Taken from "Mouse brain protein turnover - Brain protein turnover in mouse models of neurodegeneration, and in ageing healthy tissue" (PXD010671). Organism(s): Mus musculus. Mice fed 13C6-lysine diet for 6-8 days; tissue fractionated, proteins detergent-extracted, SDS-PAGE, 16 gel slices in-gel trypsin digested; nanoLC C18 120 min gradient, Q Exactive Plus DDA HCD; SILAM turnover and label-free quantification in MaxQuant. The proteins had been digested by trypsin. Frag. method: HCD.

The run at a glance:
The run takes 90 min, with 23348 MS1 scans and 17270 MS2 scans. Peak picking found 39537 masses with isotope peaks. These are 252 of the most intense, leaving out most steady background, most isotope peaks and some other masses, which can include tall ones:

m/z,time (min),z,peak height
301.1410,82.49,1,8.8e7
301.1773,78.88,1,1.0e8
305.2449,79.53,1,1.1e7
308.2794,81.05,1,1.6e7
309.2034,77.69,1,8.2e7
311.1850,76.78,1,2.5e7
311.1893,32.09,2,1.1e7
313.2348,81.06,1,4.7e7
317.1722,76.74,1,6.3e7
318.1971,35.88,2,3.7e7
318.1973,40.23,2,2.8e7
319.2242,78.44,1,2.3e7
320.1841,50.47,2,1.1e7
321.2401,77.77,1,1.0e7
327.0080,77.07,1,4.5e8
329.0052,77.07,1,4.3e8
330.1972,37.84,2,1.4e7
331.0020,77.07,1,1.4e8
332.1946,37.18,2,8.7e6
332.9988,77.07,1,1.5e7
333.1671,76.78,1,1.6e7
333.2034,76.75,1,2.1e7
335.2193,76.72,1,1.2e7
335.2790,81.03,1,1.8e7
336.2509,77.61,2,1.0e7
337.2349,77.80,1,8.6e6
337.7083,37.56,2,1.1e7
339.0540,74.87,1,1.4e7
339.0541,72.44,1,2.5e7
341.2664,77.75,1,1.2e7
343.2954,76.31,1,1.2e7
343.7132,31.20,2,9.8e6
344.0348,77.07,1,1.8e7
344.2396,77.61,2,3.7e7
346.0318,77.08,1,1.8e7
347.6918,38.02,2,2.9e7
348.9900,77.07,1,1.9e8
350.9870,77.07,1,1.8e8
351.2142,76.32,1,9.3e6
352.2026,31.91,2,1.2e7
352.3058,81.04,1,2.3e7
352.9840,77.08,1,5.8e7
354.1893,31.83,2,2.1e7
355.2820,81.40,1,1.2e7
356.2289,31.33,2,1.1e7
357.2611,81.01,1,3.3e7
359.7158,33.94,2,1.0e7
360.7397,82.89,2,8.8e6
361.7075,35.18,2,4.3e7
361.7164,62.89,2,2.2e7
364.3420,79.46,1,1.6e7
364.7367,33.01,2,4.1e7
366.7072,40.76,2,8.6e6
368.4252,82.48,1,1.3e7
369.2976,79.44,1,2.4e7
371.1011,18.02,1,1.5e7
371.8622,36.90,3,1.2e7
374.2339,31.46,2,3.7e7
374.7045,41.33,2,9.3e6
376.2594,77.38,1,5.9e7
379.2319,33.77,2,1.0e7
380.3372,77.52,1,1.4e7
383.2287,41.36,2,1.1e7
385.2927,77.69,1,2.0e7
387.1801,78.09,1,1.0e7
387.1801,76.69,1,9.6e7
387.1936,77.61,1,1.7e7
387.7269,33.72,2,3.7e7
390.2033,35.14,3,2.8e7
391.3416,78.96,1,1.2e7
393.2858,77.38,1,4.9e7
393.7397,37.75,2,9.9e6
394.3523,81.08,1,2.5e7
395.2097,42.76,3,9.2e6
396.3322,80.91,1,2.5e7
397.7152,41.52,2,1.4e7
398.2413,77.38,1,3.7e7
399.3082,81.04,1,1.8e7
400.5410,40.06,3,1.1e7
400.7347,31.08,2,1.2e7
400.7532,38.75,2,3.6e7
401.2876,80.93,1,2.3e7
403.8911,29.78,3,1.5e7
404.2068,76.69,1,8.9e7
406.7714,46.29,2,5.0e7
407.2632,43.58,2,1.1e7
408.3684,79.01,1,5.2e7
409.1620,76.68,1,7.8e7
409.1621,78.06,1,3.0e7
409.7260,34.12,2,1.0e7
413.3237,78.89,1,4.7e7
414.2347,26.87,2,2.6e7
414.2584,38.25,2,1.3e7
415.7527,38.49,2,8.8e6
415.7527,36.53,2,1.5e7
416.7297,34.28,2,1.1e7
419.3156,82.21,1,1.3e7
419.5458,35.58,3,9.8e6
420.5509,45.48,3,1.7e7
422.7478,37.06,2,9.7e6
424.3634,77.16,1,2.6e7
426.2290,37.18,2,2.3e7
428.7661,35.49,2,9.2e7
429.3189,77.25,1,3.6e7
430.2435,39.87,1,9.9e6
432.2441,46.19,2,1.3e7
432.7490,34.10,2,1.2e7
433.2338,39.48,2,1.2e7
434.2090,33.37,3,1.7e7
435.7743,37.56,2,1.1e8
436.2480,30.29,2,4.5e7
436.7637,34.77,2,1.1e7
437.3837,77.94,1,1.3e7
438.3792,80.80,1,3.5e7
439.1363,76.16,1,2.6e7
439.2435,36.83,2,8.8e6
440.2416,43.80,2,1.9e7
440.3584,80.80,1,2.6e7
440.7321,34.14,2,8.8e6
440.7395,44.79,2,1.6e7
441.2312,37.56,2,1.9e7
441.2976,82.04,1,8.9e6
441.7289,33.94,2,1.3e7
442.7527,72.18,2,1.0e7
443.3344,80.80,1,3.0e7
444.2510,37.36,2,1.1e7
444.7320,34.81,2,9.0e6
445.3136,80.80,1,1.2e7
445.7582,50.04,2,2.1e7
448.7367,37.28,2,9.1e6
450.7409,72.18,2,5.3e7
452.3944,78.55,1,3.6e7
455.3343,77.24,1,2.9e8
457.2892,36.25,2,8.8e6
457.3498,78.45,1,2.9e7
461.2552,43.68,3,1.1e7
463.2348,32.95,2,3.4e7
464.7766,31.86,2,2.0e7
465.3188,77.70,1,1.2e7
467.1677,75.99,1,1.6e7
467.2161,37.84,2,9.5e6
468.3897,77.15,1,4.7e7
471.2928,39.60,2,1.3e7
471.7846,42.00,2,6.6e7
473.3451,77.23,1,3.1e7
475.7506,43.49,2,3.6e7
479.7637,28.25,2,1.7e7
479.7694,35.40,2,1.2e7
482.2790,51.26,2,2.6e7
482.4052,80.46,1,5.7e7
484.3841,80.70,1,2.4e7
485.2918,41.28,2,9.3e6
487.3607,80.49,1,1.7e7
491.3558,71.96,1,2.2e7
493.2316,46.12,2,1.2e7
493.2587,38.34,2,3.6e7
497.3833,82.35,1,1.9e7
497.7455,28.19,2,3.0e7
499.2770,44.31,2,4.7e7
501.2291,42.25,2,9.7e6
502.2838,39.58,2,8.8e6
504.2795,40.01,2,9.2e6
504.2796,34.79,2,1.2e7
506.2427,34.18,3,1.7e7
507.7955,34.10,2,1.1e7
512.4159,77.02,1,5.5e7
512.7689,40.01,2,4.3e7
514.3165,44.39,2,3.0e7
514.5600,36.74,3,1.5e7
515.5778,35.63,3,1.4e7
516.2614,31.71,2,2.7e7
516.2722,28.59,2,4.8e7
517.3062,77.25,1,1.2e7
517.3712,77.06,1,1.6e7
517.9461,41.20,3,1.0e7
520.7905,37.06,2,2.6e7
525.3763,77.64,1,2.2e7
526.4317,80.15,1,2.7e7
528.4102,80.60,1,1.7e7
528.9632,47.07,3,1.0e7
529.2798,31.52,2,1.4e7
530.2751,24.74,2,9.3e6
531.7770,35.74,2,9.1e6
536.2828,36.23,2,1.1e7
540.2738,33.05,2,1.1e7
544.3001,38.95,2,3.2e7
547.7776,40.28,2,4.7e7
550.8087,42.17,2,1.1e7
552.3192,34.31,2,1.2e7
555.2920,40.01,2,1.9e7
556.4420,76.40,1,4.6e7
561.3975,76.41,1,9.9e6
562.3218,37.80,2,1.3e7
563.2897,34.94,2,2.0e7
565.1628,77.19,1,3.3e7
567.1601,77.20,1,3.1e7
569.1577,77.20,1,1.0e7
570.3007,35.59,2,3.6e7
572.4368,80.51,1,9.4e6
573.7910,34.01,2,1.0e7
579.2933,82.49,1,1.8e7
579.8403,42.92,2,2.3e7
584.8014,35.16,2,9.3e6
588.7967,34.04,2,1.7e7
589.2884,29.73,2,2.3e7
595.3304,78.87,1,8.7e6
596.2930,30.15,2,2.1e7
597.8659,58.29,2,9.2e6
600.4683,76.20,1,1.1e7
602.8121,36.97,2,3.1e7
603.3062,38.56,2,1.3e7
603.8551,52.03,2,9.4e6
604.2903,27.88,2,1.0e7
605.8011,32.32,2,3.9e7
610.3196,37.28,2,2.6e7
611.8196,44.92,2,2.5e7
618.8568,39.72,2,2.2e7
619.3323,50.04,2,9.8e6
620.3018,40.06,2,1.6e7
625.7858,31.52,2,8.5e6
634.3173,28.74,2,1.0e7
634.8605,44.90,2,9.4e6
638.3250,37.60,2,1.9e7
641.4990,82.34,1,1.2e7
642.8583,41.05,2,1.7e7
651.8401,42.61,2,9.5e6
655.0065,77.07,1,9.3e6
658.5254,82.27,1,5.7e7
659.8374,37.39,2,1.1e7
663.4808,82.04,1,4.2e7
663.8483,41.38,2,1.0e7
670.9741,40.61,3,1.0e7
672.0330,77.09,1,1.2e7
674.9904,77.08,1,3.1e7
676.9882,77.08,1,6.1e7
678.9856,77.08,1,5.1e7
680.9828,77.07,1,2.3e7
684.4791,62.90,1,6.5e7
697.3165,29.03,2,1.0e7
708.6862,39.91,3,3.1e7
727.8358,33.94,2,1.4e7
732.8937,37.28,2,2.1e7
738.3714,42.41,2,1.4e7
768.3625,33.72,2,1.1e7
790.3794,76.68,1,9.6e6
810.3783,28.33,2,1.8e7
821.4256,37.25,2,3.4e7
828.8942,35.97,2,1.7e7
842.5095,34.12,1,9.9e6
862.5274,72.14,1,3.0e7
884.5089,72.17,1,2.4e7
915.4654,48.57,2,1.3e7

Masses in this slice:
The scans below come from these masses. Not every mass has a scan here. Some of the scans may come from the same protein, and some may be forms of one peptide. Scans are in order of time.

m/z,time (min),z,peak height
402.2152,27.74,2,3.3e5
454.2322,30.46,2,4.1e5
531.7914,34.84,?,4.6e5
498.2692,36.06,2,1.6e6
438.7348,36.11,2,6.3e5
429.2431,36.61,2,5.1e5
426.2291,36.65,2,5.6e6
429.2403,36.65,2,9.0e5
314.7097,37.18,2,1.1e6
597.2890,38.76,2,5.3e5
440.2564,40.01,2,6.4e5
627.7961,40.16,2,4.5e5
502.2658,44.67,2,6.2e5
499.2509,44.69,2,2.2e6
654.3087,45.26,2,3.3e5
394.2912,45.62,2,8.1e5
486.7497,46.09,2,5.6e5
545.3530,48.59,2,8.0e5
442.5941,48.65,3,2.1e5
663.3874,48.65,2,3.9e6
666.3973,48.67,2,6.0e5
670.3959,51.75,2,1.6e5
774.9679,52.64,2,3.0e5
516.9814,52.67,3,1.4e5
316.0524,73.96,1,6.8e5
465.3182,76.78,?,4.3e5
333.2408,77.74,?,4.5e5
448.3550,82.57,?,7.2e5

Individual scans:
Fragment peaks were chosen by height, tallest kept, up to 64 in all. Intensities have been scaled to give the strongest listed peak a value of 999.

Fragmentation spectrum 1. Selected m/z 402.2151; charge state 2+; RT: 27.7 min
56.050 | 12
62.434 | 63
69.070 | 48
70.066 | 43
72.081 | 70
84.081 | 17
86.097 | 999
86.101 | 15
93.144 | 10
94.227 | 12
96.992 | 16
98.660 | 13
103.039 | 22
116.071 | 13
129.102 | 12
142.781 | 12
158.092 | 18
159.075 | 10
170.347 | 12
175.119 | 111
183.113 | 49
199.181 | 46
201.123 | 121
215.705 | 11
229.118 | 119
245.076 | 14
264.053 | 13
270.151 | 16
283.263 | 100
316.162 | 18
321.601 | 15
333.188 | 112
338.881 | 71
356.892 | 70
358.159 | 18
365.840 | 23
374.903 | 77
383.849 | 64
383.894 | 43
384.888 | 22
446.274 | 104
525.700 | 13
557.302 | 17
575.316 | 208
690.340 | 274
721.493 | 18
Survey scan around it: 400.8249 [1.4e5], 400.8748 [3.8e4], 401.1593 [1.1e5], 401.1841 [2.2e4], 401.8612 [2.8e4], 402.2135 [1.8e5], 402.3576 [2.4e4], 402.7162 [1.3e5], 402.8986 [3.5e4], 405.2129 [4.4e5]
Best hit: IDELSAR (confident)
Source protein: Semaphorin-4D (Sema4d, O09126)
Labelled peaks:
86.097: L/I immonium
158.092: y1-NH3
159.075: internal-SA
175.119: y1
201.123: a2
229.118: b2
245.076: internal-DE
316.162: y3-NH3
333.188: y3
358.159: b3
446.274: y4
557.302: y5-H2O
575.316: y5
690.340: y6

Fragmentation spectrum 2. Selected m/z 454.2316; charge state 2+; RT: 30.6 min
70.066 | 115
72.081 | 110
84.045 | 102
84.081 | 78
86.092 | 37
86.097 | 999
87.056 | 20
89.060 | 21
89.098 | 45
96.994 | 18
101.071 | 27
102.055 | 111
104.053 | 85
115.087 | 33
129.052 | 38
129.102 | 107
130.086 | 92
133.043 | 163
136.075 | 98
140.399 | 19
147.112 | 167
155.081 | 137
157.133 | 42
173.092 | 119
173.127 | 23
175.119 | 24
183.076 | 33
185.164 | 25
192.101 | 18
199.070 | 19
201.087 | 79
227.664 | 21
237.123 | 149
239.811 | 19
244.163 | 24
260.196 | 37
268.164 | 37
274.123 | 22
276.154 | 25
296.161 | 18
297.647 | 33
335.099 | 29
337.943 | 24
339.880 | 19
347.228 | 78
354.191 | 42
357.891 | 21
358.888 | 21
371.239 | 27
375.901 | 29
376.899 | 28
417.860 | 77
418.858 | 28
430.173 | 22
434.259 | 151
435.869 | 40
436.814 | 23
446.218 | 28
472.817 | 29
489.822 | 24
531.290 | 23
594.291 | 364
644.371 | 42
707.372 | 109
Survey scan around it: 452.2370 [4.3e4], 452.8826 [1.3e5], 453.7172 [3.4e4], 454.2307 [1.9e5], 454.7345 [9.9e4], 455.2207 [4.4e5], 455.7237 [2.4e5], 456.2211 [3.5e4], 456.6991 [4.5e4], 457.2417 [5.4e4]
Best hit: EAIC(cam)SSLK (confident)
Source protein: Vacuolar protein sorting-associated protein 18 homolog (Vps18, Q8R307)
Labelled peaks:
84.045: E-H2O immonium
84.081: K-NH3 immonium
86.097: L/I immonium
102.055: a1
129.102: y1-H2O
130.086: y1-NH3
133.043: C(cam) immonium
147.112: y1
173.092: a2
183.076: b2-H2O
201.087: b2
260.196: y2
274.123: internal-IC(cam)
296.161: b3-H2O
297.647: y5(2+)
335.099: internal-C(cam)SS
347.228: y3
354.191: y6(2+)
434.259: y4
594.291: y5
707.372: y6

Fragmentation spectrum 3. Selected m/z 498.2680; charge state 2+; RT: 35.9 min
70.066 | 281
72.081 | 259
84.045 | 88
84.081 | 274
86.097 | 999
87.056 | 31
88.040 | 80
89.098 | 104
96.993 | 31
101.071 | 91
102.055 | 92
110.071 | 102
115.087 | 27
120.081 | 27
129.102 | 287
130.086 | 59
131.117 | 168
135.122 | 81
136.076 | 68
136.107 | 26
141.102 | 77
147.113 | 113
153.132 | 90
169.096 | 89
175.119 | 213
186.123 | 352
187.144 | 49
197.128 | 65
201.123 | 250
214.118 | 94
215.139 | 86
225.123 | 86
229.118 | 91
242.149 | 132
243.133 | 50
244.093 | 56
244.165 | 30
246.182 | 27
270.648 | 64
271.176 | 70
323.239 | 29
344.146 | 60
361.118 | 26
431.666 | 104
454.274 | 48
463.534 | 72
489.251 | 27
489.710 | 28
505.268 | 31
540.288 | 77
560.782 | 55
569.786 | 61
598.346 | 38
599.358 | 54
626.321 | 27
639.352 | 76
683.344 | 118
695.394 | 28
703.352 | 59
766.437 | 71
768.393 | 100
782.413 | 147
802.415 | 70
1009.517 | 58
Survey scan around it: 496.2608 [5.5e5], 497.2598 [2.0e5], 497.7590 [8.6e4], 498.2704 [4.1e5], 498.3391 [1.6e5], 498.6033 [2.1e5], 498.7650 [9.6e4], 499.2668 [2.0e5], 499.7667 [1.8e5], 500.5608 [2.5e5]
Best hit: NVVAEC(cam)LGK(+6) (tentative)
Source protein: Cullin-associated NEDD8-dissociated protein 1 (Cand1, Q6ZQ38), if the peptide is right
Labelled peaks:
72.081: V immonium
84.045: E-H2O immonium
86.097: L/I immonium
87.056: a1
102.055: E immonium
135.122: y1-H2O
136.107: y1-NH3
153.132: y1
186.123: a2
214.118: b2
323.239: y3
361.118: internal-AEC(cam)
683.344: y6
782.413: y7

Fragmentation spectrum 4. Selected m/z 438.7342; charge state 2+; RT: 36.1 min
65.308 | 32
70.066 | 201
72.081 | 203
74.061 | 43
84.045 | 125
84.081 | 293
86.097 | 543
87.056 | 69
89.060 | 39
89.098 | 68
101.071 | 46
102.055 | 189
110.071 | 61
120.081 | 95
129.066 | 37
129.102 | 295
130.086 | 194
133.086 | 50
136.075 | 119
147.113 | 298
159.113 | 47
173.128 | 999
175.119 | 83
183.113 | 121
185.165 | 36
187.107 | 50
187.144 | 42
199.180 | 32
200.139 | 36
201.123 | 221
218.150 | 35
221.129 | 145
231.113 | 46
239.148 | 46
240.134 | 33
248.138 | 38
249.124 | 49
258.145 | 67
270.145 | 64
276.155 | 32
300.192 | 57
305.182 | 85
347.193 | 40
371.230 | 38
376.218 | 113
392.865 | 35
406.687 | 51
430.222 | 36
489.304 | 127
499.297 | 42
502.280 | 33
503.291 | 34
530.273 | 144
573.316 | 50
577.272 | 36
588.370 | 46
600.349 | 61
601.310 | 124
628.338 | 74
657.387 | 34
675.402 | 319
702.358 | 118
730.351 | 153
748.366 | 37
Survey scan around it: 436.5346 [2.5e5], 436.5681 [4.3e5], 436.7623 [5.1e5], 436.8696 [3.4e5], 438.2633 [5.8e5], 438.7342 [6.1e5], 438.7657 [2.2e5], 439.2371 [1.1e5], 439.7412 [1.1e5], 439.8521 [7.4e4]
Best hit: RLMEAEK (tentative)
Labelled peaks:
84.045: E-H2O immonium
84.081: K-NH3 immonium
86.097: L/I immonium
102.055: E immonium
129.102: y1-H2O
130.086: y1-NH3
147.113: y1
258.145: y2-H2O
276.155: y2
347.193: y3
430.222: precursor-NH3(2+)
502.280: a4
530.273: b4
573.316: a5
601.310: b5
702.358: a6
730.351: b6

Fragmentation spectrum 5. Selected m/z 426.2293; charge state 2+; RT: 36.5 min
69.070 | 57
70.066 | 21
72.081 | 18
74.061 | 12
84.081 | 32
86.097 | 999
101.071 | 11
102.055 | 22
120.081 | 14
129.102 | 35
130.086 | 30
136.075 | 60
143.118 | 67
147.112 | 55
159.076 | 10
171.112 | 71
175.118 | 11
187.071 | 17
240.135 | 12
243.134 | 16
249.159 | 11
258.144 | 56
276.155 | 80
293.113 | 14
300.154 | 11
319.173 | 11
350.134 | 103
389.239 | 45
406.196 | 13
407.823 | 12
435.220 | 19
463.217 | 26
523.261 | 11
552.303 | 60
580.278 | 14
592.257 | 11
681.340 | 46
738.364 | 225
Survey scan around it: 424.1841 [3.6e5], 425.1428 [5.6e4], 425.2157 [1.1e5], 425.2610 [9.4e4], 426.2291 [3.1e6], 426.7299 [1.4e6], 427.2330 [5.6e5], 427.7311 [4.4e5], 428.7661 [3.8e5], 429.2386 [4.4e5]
Best hit: IGEYLEK (confident)
Source protein: Cullin-associated NEDD8-dissociated protein 1 (Cand1, Q6ZQ38)
Labelled peaks:
84.081: K-NH3 immonium
86.097: L/I immonium
102.055: E immonium
129.102: y1-H2O
130.086: y1-NH3
136.075: Y immonium
143.118: a2
147.112: y1
159.076: internal-GE-CO
171.112: b2
187.071: internal-GE
243.134: internal-LE
258.144: y2-H2O
276.155: y2
293.113: internal-EY
300.154: b3
350.134: internal-GEY
389.239: y3
406.196: internal-EYL
435.220: a4
463.217: b4
552.303: y4
681.340: y5
738.364: y6

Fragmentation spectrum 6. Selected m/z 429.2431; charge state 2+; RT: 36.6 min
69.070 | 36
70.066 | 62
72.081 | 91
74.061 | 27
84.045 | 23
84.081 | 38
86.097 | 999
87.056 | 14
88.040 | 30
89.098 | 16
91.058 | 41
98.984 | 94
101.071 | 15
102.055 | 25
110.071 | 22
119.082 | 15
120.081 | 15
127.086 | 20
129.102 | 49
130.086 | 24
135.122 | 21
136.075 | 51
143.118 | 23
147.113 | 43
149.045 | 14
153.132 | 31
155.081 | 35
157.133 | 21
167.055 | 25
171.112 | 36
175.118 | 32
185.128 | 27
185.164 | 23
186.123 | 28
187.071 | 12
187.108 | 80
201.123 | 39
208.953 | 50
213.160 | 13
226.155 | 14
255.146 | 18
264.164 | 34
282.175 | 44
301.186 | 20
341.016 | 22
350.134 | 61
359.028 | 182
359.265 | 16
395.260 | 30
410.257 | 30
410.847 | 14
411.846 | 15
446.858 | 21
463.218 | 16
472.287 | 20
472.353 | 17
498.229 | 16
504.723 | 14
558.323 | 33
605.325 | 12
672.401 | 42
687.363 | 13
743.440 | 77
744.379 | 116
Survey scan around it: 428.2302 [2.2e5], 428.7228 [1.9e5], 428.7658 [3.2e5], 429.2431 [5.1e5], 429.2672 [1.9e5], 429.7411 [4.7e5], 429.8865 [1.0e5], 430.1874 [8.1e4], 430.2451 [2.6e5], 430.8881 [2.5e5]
Against scan 5, the neutral mass is about 6.03 Da heavier. Recurring here: that scan's b2 and b4. Moved by the same mass: that scan's y2 to 282.175, y3 to 395.260, y4 to 558.323, y5 to 687.363, y6 to 744.379.
Best hit: IGEYLEK(+6) (fairly confident)
Source protein: Cullin-associated NEDD8-dissociated protein 1 (Cand1, Q6ZQ38)
Labelled peaks:
84.045: E-H2O immonium
86.097: L/I immonium
102.055: E immonium
135.122: y1-H2O
136.075: Y immonium
143.118: a2
153.132: y1
171.112: b2
187.071: internal-GE
264.164: y2-H2O
282.175: y2
350.134: internal-GEY
395.260: y3
463.218: b4
558.323: y4
687.363: y5
744.379: y6

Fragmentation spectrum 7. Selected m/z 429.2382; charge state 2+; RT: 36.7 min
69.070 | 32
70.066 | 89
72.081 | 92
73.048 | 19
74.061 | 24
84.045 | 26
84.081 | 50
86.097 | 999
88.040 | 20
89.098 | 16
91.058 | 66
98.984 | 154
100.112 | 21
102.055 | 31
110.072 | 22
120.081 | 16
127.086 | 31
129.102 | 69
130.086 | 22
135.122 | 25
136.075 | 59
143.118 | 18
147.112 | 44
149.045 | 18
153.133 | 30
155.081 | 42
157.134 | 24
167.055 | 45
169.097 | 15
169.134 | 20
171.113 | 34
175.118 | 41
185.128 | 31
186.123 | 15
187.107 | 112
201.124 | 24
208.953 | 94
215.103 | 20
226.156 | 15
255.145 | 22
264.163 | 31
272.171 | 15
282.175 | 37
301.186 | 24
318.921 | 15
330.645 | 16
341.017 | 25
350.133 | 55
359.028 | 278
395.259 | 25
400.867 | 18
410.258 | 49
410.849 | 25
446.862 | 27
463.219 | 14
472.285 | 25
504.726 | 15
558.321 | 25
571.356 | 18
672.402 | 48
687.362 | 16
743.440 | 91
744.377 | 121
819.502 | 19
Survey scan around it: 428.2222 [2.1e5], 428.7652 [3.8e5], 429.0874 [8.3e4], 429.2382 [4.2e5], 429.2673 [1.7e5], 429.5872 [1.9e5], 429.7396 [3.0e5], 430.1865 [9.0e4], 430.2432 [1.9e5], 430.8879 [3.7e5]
Same precursor as scan 6 and at about the same time. The peaks in common include that scan's b2, b4, y1, y2, y3, y4 and y5.
Best hit: IGEYLEK(+6) (fairly confident)
Source protein: Cullin-associated NEDD8-dissociated protein 1 (Cand1, Q6ZQ38)
Labelled peaks:
84.045: E-H2O immonium
86.097: L/I immonium
102.055: E immonium
135.122: y1-H2O
136.075: Y immonium
143.118: a2
153.133: y1
171.113: b2
264.163: y2-H2O
282.175: y2
350.133: internal-GEY
395.259: y3
463.219: b4
558.321: y4
687.362: y5

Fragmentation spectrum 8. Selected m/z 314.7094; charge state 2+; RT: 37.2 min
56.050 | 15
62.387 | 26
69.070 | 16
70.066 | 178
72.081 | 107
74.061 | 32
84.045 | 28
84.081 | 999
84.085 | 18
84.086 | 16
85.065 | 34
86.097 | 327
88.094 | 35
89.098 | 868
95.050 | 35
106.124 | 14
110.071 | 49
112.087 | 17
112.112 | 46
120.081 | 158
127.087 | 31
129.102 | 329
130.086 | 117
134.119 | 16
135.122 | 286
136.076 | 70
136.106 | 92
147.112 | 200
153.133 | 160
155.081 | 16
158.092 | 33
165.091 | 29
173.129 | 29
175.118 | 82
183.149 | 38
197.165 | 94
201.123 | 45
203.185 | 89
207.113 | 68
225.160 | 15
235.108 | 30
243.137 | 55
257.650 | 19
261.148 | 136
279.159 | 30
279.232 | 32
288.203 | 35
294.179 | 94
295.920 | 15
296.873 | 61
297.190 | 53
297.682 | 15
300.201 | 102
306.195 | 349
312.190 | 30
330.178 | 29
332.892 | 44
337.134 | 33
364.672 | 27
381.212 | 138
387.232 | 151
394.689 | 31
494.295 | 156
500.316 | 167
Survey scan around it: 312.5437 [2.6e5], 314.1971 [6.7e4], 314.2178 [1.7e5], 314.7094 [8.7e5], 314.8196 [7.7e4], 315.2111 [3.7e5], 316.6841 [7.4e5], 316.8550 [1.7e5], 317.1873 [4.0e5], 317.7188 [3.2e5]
Best hit: no confident match

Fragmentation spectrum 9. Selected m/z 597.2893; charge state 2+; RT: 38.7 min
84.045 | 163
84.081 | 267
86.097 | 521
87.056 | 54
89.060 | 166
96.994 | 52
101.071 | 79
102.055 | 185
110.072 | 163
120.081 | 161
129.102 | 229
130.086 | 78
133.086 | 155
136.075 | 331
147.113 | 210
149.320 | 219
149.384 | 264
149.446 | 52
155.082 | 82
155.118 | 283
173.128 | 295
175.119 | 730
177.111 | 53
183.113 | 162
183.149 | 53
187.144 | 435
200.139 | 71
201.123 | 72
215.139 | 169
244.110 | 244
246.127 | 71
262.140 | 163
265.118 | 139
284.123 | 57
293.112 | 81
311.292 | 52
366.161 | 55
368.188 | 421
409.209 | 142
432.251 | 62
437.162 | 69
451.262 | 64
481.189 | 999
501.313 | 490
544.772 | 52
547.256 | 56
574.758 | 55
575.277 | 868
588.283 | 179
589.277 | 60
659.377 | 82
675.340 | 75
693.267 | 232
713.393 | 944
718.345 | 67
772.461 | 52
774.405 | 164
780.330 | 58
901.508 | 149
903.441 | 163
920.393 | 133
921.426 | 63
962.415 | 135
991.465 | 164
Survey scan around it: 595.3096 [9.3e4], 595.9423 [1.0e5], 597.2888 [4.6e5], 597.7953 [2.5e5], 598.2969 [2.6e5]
Best hit: TLEDPDLNVR with a sodium ion in place of a proton (+21.982 Da) (unlocalised) (fairly confident)
Source protein: Cullin-associated NEDD8-dissociated protein 1 (Cand1, Q6ZQ38)
Labelled peaks:
86.097: L/I immonium
87.056: N immonium
175.119: y1
187.144: a2
215.139: b2
366.161: b3
481.189: b4
501.313: y4
588.283: precursor-H2O(2+)
693.267: b6
713.393: y6
920.393: b8
962.415: y8-NH3

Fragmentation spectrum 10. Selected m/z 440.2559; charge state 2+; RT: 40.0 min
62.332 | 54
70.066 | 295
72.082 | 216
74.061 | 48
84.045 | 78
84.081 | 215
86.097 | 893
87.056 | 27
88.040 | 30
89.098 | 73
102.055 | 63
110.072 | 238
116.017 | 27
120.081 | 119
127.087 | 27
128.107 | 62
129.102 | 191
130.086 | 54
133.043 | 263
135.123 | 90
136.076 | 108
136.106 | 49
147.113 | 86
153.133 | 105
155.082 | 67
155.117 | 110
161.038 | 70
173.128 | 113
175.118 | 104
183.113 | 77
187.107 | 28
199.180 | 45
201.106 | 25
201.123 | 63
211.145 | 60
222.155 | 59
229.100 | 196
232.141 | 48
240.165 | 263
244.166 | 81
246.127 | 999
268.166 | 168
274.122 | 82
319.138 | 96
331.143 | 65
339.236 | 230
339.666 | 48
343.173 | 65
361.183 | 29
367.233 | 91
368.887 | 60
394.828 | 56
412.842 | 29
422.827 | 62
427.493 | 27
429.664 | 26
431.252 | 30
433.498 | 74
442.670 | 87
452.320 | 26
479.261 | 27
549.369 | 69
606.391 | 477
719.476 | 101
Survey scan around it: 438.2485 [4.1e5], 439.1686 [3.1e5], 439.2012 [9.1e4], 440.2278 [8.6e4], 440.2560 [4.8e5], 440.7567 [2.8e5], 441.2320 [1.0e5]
Best hit: C(cam)LGPLVSK(+6) (confident)
Source protein: Cullin-associated NEDD8-dissociated protein 1 (Cand1, Q6ZQ38)
Labelled peaks:
70.066: P immonium
72.082: V immonium
86.097: L/I immonium
127.087: internal-GP-CO
133.043: a1
135.123: y1-H2O
136.106: y1-NH3
153.133: y1
155.082: internal-GP
187.107: internal-VS
211.145: internal-PL
222.155: y2-H2O
240.165: y2
246.127: a2
268.166: internal-LGP
274.122: b2
331.143: b3
339.236: y3
367.233: internal-GPLV
431.252: precursor-H2O(2+)
452.320: y4
549.369: y5
606.391: y6
719.476: y7

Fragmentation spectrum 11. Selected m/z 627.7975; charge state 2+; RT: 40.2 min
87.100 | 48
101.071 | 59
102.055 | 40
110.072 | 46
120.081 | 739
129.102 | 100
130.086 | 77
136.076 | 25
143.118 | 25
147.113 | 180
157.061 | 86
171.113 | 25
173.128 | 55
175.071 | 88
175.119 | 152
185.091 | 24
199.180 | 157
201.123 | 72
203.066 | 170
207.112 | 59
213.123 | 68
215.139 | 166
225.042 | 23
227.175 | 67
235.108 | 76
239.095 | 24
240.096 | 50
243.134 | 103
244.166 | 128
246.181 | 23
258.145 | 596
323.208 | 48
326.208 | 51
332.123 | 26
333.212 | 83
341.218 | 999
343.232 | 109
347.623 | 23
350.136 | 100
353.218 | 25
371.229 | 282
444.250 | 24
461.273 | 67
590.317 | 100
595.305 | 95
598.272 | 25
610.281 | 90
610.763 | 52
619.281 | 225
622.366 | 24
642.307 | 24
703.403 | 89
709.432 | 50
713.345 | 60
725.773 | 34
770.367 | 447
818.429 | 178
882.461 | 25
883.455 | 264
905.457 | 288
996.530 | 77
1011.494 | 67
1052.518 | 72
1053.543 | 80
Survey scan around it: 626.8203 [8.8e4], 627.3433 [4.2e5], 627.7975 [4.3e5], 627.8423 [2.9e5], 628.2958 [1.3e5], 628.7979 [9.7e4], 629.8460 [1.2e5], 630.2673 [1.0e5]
Best hit: SDFSDLEQSVK (confident)
Source protein: Semaphorin-4D (Sema4d, O09126)
Labelled peaks:
101.071: Q immonium
102.055: E immonium
120.081: F immonium
129.102: y1-H2O
130.086: y1-NH3
147.113: y1
175.071: a2
203.066: b2
246.181: y2
332.123: b3-H2O
333.212: y3
350.136: b3
444.250: y4-NH3
461.273: y4
590.317: y5
619.281: precursor-NH3(2+)
703.403: y6
818.429: y7
905.457: y8
1052.518: y9
Apparently also in the isolation window: SGIIIGAEGDPPK/2 at m/z 627.34, with y2 244.166, b3 258.145, y3 341.218, b4 371.229, y6 642.307, y7 713.345, y8 770.367, y9 883.455, y10 996.530

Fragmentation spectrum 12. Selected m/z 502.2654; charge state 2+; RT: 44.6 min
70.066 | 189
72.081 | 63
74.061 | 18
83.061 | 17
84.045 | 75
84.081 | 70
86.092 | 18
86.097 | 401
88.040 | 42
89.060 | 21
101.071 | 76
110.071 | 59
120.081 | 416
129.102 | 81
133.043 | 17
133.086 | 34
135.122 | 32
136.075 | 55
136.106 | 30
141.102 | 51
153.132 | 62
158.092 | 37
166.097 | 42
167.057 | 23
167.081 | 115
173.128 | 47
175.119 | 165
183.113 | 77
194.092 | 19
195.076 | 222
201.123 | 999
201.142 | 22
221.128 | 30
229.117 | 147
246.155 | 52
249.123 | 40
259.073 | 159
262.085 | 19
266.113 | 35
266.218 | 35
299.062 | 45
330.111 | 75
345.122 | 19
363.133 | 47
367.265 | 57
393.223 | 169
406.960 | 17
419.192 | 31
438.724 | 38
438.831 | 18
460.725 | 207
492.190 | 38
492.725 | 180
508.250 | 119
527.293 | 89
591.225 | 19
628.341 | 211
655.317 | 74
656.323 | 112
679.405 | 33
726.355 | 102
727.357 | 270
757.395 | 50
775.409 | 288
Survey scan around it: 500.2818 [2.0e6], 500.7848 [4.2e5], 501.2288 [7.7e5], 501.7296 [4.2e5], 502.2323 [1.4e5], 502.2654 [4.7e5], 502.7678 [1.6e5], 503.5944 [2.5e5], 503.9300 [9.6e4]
Best hit: DLFTC(cam)TIK(+6) (confident)
Source protein: Cullin-associated NEDD8-dissociated protein 1 (Cand1, Q6ZQ38)
Labelled peaks:
74.061: T immonium
86.097: L/I immonium
88.040: a1
120.081: F immonium
133.043: C(cam) immonium
135.122: y1-H2O
136.106: y1-NH3
153.132: y1
201.123: a2
221.128: internal-FT-CO
229.117: b2
249.123: internal-FT
262.085: internal-TC(cam)
266.218: y2
345.122: internal-TC(cam)T-H2O
363.133: internal-TC(cam)T
367.265: y3
527.293: y4
628.341: y5
757.395: y6-H2O
775.409: y6

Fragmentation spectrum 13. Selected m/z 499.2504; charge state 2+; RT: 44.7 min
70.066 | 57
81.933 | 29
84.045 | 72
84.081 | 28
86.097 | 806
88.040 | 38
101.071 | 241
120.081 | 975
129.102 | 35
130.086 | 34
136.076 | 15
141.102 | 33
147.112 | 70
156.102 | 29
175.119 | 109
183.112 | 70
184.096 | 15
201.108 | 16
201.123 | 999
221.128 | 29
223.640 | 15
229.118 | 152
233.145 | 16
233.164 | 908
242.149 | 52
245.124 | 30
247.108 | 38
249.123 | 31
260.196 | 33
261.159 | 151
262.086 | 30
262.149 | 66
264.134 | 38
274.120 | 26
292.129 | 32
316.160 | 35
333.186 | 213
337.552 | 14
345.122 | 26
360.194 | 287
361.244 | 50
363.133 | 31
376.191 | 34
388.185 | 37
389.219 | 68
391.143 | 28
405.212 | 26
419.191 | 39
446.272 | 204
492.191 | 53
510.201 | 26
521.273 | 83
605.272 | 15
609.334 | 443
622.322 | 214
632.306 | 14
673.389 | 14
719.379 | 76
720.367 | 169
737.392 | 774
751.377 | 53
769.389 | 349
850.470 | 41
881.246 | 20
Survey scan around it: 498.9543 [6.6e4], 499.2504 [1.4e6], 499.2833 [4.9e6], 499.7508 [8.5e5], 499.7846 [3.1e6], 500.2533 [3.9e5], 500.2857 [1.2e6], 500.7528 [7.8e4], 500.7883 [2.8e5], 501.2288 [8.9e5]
Relative to scan 12, the neutral mass is about 6.03 Da lighter. The peaks in common include scan 12's b2. Moved by the same mass: that scan's y3 to 361.244, y4 to 521.273, y5 to 622.322, y6 to 769.389.
Best hit: DLFTC(cam)TIK (fairly confident)
Source protein: Cullin-associated NEDD8-dissociated protein 1 (Cand1, Q6ZQ38)
Labelled peaks:
84.081: K-NH3 immonium
86.097: L/I immonium
88.040: a1
120.081: F immonium
129.102: y1-H2O
130.086: y1-NH3
147.112: y1
201.123: a2
221.128: internal-FT-CO
229.118: b2
249.123: internal-FT
260.196: y2
262.086: internal-TC(cam)
345.122: internal-TC(cam)T-H2O
361.244: y3
363.133: internal-TC(cam)T
510.201: internal-FTC(cam)T
521.273: y4
622.322: y5
751.377: y6-H2O
769.389: y6
Apparently also in the isolation window: FIQYLASR/2 at m/z 499.28, with y1 175.119, b2 261.159, y2 262.149, y3 333.186, b3 389.219, y4 446.272, y5 609.334, y6 737.392, y7 850.470

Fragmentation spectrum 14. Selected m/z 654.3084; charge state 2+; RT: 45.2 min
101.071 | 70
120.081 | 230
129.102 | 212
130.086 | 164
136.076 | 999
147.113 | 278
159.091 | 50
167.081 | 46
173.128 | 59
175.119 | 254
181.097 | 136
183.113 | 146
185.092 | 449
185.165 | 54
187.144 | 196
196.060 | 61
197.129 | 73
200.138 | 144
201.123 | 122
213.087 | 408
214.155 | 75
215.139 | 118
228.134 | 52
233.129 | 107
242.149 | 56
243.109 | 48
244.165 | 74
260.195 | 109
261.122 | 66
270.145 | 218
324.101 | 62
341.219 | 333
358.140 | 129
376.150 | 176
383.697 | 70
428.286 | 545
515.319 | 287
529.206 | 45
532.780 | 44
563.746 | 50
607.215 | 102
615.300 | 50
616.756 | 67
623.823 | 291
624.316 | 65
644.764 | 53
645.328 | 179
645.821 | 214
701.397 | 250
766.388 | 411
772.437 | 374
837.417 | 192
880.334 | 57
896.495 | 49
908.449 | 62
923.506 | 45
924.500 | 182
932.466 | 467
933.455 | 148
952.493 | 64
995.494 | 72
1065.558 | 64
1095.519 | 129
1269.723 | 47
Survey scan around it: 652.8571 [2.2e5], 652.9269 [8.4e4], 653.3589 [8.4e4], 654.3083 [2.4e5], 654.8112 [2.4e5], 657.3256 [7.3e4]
Best hit: DPYC(cam)AWSPAIK (confident)
Source protein: Semaphorin-4D (Sema4d, O09126)
Labelled peaks:
129.102: y1-H2O
130.086: y1-NH3
136.076: Y immonium
147.113: y1
159.091: W immonium
185.092: a2
213.087: b2
233.129: internal-PY-CO
260.195: y2
261.122: internal-PY
324.101: internal-YC(cam)
358.140: b3-H2O
376.150: b3
428.286: y4
515.319: y5
607.215: b5
701.397: y6
772.437: y7
880.334: b7
932.466: y8
1095.519: y9

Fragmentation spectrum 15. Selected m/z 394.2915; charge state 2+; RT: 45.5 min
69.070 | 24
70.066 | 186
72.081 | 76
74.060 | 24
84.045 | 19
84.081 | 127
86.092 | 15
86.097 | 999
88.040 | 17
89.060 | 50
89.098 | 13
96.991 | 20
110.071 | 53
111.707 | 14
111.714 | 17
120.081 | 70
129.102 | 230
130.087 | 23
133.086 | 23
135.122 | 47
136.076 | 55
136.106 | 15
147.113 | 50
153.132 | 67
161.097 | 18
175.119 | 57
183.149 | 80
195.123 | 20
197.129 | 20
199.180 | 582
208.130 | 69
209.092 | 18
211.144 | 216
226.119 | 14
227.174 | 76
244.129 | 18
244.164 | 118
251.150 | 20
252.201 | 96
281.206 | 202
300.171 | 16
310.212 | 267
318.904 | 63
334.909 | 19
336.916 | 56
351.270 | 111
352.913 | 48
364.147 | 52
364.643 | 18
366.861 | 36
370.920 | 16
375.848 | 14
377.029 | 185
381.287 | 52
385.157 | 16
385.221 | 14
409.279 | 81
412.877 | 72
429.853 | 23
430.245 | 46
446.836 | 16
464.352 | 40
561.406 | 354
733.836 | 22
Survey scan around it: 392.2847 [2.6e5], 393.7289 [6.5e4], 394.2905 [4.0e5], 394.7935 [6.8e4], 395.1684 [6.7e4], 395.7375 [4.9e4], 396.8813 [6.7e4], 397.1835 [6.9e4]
Best hit: IIPLVVK(+6) (confident)
Source protein: Cullin-associated NEDD8-dissociated protein 1 (Cand1, Q6ZQ38) (or a close relative)
Labelled peaks:
70.066: P immonium
72.081: V immonium
86.097: L/I immonium
135.122: y1-H2O
136.106: y1-NH3
153.132: y1
183.149: internal-IP-CO
199.180: a2
211.144: internal-IP
227.174: b2
252.201: y2
281.206: y5(2+)
310.212: internal-PLV
351.270: y3
409.279: internal-PLVV
464.352: y4
561.406: y5

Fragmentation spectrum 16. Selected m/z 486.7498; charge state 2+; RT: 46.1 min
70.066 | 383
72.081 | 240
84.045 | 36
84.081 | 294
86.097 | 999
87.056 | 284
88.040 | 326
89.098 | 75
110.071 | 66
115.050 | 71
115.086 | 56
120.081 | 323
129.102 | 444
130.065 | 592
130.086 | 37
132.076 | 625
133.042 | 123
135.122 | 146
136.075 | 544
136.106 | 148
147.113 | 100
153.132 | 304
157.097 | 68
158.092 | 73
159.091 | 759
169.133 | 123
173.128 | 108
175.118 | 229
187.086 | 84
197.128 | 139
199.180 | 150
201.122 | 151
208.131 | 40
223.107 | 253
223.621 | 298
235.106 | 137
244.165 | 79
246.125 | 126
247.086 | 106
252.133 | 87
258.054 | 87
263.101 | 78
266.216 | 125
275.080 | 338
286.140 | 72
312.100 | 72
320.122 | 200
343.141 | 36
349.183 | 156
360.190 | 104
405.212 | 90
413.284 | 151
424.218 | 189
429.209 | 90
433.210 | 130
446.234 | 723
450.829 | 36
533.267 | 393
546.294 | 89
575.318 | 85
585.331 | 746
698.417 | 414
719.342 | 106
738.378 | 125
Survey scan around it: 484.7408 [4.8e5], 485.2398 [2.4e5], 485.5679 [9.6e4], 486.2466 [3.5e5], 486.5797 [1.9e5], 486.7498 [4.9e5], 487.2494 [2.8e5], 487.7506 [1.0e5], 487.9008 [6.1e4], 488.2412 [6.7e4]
Best hit: NC(cam)IGDFLK(+6) (confident)
Source protein: Cullin-associated NEDD8-dissociated protein 1 (Cand1, Q6ZQ38)
Labelled peaks:
86.097: L/I immonium
87.056: a1
88.040: D immonium
120.081: F immonium
133.042: C(cam) immonium
135.122: y1-H2O
136.106: y1-NH3
153.132: y1
247.086: a2
258.054: b2-NH3
266.216: y2
275.080: b2
286.140: internal-IGD
320.122: internal-GDF
413.284: y3
433.210: internal-IGDF
585.331: y5
698.417: y6

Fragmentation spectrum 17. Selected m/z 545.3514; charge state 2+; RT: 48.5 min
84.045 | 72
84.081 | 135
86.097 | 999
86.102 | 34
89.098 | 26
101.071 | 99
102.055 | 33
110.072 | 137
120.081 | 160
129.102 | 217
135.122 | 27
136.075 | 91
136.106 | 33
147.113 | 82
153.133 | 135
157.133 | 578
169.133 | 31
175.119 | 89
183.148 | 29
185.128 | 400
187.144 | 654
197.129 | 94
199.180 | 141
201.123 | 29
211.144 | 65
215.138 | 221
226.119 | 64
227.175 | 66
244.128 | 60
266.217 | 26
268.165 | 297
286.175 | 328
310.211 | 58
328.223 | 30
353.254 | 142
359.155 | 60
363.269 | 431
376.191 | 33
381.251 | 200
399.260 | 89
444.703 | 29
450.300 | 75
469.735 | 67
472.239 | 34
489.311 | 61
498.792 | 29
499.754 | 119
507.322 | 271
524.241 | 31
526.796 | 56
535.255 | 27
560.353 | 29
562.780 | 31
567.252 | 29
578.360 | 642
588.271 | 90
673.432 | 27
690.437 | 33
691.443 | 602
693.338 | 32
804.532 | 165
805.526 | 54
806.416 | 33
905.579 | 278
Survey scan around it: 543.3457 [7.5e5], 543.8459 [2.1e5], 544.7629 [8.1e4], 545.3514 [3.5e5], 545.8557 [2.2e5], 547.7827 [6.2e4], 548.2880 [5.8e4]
Best hit: ALTLIAGSPLK(+6) (confident)
Source protein: Cullin-associated NEDD8-dissociated protein 1 (Cand1, Q6ZQ38)
Labelled peaks:
86.097: L/I immonium
135.122: y1-H2O
136.106: y1-NH3
153.133: y1
157.133: a2
183.148: internal-PL-CO
185.128: b2
187.144: internal-LT-CO
197.129: internal-LT-H2O
199.180: internal-LI-CO
211.144: internal-PL
215.138: internal-LT
227.175: internal-LI
266.217: y2
268.165: b3-H2O
286.175: b3
310.211: internal-LTL-H2O
328.223: internal-LTL
363.269: y3
381.251: b4-H2O
399.260: b4
450.300: y4
489.311: y5-H2O
507.322: y5
560.353: y6-H2O
578.360: y6
673.432: y7-H2O
691.443: y7
804.532: y8
905.579: y9

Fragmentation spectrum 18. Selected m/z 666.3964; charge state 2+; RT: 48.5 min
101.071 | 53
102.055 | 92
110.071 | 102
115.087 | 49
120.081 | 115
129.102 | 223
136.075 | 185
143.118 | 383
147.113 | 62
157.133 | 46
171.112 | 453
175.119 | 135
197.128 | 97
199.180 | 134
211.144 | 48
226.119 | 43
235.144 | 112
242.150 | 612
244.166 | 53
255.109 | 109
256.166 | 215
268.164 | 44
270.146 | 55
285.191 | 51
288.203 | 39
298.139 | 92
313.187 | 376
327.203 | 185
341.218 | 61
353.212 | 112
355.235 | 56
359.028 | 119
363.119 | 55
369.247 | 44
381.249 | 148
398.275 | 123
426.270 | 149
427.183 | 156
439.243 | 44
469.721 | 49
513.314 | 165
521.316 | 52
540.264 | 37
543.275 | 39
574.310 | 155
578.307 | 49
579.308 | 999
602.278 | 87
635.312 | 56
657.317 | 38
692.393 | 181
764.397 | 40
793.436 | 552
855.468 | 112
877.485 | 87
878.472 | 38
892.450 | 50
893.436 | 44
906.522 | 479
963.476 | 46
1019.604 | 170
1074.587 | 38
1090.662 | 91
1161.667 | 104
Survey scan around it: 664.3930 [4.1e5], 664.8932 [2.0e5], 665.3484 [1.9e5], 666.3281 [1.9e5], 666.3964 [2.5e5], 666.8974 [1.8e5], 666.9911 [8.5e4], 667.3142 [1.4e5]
Best hit: AVAALLTIPEAEK(+6) (confident)
Source protein: Cullin-associated NEDD8-dissociated protein 1 (Cand1, Q6ZQ38)
Labelled peaks:
102.055: E immonium
143.118: a2
171.112: b2
211.144: internal-IP
242.150: b3
256.166: internal-AAL
285.191: a4
298.139: internal-PEA
313.187: b4
353.212: y3
355.235: internal-VAAL
369.247: internal-AALL
398.275: a5
426.270: b5
427.183: internal-PEAE
579.308: y5
692.393: y6
793.436: y7
906.522: y8
1019.604: y9

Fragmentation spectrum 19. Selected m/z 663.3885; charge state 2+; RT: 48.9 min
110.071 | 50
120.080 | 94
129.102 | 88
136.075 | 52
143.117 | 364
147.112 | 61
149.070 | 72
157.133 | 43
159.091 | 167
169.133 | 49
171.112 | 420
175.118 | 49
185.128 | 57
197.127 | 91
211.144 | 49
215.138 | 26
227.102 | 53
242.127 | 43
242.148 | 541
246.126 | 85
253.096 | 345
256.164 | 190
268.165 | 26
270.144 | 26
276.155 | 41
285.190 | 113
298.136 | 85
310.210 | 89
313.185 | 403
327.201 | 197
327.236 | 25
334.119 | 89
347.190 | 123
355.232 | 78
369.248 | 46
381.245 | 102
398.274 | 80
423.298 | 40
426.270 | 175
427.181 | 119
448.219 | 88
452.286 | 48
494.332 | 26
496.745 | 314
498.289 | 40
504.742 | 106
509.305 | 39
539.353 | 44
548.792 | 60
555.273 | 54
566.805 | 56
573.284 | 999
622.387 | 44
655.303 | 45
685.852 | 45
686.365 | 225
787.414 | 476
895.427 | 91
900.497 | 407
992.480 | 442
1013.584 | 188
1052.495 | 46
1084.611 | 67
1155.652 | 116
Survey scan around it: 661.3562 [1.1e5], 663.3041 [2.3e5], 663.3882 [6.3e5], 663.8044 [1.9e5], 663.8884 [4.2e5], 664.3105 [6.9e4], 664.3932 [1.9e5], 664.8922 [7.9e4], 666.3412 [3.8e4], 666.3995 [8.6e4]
Relative to scan 18, this peptide measures about 6.02 Da lighter. The peaks in common include that scan's b2, b3, b4 and b5. Shifted by that mass: scan 18's y3 to 347.190, y5 to 573.284, y6 to 686.365, y7 to 787.414, y8 to 900.497.
Best hit: AVAALLTIPEAEK (confident)
Source protein: Cullin-associated NEDD8-dissociated protein 1 (Cand1, Q6ZQ38)
Labelled peaks:
129.102: y1-H2O
143.117: a2
147.112: y1
157.133: internal-AL-CO
171.112: b2
185.128: internal-AL
197.127: internal-LT-H2O
211.144: internal-IP
215.138: internal-LT
227.102: internal-PE
242.148: b3
256.164: internal-AAL
276.155: y2
285.190: a4
298.136: internal-PEA
313.185: b4
347.190: y3
355.232: internal-VAAL
369.248: internal-AALL
398.274: a5
426.270: b5
427.181: internal-PEAE
498.289: y9-H2O(2+)
539.353: b6
555.273: y5-H2O
573.284: y5
622.387: b7-H2O
686.365: y6
787.414: y7
900.497: y8
1013.584: y9
1084.611: y10
1155.652: y11

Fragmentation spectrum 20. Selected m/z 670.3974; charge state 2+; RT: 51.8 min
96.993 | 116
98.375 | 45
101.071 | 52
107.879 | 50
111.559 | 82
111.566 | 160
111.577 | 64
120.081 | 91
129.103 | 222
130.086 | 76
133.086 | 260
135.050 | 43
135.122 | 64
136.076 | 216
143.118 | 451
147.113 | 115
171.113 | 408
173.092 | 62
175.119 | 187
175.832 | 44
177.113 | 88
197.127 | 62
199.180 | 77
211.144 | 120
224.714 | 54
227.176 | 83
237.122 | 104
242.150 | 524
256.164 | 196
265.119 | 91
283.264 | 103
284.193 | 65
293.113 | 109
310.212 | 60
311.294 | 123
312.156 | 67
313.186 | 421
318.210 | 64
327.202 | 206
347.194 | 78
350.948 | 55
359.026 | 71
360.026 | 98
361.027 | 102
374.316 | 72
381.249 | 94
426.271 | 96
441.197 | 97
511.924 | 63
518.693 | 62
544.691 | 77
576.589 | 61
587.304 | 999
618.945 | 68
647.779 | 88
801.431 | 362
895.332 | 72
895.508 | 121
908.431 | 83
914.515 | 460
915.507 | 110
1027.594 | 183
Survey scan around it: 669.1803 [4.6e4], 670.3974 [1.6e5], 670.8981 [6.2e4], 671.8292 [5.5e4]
Against scan 19, this peptide measures about 14.02 Da heavier. Recurring here: that scan's b2, b3, b4, b5, y1 and y3. Shifted by that mass: that scan's y5 to 587.304, y7 to 801.431, y8 to 914.515, y9 to 1027.594.
Best hit: AVAALLTIPE(me)AEK (leaning); else AVAALLTIPEAE(me)K (doubtful)
Too few site-determining ions to place the modification firmly.
Source protein: Cullin-associated NEDD8-dissociated protein 1 (Cand1, Q6ZQ38)
Labelled peaks for the first candidate:
129.103: y1-H2O
130.086: y1-NH3
143.118: a2
147.113: y1
171.113: b2
199.180: internal-LL-CO
211.144: internal-IP
227.176: internal-LL
242.150: b3
256.164: internal-AAL
312.156: internal-PE(me)A
313.186: b4
347.194: y3
426.271: b5
441.197: internal-PE(me)AE
587.304: y5
801.431: y7
914.515: y8
1027.594: y9

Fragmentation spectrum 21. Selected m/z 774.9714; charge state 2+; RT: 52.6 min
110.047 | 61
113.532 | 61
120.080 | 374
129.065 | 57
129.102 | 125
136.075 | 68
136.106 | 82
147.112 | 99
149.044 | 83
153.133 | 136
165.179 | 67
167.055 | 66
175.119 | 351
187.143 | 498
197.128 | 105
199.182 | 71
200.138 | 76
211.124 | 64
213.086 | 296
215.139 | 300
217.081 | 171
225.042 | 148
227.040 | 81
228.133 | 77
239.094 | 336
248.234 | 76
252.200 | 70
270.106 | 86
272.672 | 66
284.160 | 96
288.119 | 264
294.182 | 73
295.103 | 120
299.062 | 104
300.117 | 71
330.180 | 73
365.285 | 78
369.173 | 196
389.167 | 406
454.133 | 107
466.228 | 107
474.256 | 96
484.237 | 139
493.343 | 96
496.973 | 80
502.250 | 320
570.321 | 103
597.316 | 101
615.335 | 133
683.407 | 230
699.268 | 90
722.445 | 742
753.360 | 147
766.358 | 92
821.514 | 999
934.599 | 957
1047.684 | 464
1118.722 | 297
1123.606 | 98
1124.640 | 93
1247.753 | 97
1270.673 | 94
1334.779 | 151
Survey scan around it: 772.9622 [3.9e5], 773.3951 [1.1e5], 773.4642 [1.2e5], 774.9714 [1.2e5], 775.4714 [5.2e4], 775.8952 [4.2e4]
Best hit: ITSEALLVTQQLVK(+6) (confident)
Source protein: Cullin-associated NEDD8-dissociated protein 1 (Cand1, Q6ZQ38)
Labelled peaks:
136.106: y1-NH3
153.133: y1
187.143: a2
197.128: b2-H2O
215.139: b2
217.081: internal-SE
252.200: y2
270.106: internal-SEA-H2O
284.160: b3-H2O
288.119: internal-SEA
365.285: y3
389.167: internal-TSEA
474.256: a5
484.237: b5-H2O
493.343: y4
502.250: b5
615.335: b6
722.445: y6
821.514: y7
934.599: y8
1047.684: y9
1118.722: y10
1247.753: y11

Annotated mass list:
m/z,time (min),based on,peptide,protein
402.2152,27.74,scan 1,IDELSAR,Sema4d
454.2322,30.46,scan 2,EAIC(cam)SSLK,Vps18
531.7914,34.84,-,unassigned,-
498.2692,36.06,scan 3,NVVAEC(cam)LGK(+6) (only a guess),"Cand1, if the peptide is right"
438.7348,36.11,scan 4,RLMEAEK (uncertain),-
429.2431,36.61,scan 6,IGEYLEK(+6),Cand1
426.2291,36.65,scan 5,IGEYLEK,Cand1
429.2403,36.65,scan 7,IGEYLEK(+6),Cand1
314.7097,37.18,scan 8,unassigned,-
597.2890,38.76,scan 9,"TLEDPDLNVR and a sodium ion in place of a proton (+21.982 Da), position not fixed by the fragments",Cand1
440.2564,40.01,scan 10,C(cam)LGPLVSK(+6),Cand1
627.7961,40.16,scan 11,SDFSDLEQSVK,Sema4d
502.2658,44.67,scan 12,DLFTC(cam)TIK(+6),Cand1
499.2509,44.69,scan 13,DLFTC(cam)TIK,Cand1
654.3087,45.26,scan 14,DPYC(cam)AWSPAIK,Sema4d
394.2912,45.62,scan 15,IIPLVVK(+6),Cand1 (or a close relative)
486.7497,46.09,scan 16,NC(cam)IGDFLK(+6),Cand1
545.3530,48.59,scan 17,ALTLIAGSPLK(+6),Cand1
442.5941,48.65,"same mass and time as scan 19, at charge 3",AVAALLTIPEAEK,Cand1
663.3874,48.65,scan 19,AVAALLTIPEAEK,Cand1
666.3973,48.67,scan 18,AVAALLTIPEAEK(+6),Cand1
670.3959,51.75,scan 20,AVAALLTIPE(me)AEK (site uncertain),Cand1
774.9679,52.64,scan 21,ITSEALLVTQQLVK(+6),Cand1
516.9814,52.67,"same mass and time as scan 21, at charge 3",ITSEALLVTQQLVK(+6),Cand1
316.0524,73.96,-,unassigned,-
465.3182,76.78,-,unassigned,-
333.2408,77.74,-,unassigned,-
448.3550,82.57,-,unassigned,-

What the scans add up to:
- Scans 1, 11 and 14: 3 peptides of Semaphorin-4D (Sema4d, O09126). These scans cover residues 517-527, 779-789 and 835-841 of its 861 residues.
- Scans 5, 6, 7, 9, 10, 12, 13, 15, 16, 17, 18, 19, 20 and 21: 9 peptides of Cullin-associated NEDD8-dissociated protein 1 (Cand1, Q6ZQ38). These scans cover residues 71-78, 249-262, 535-548, 567-574, 631-641, 1006-1023 and 1179-1191 of its 1230 residues. 1 of the peptides could also come from a close relative. Scan 3 may belong here too.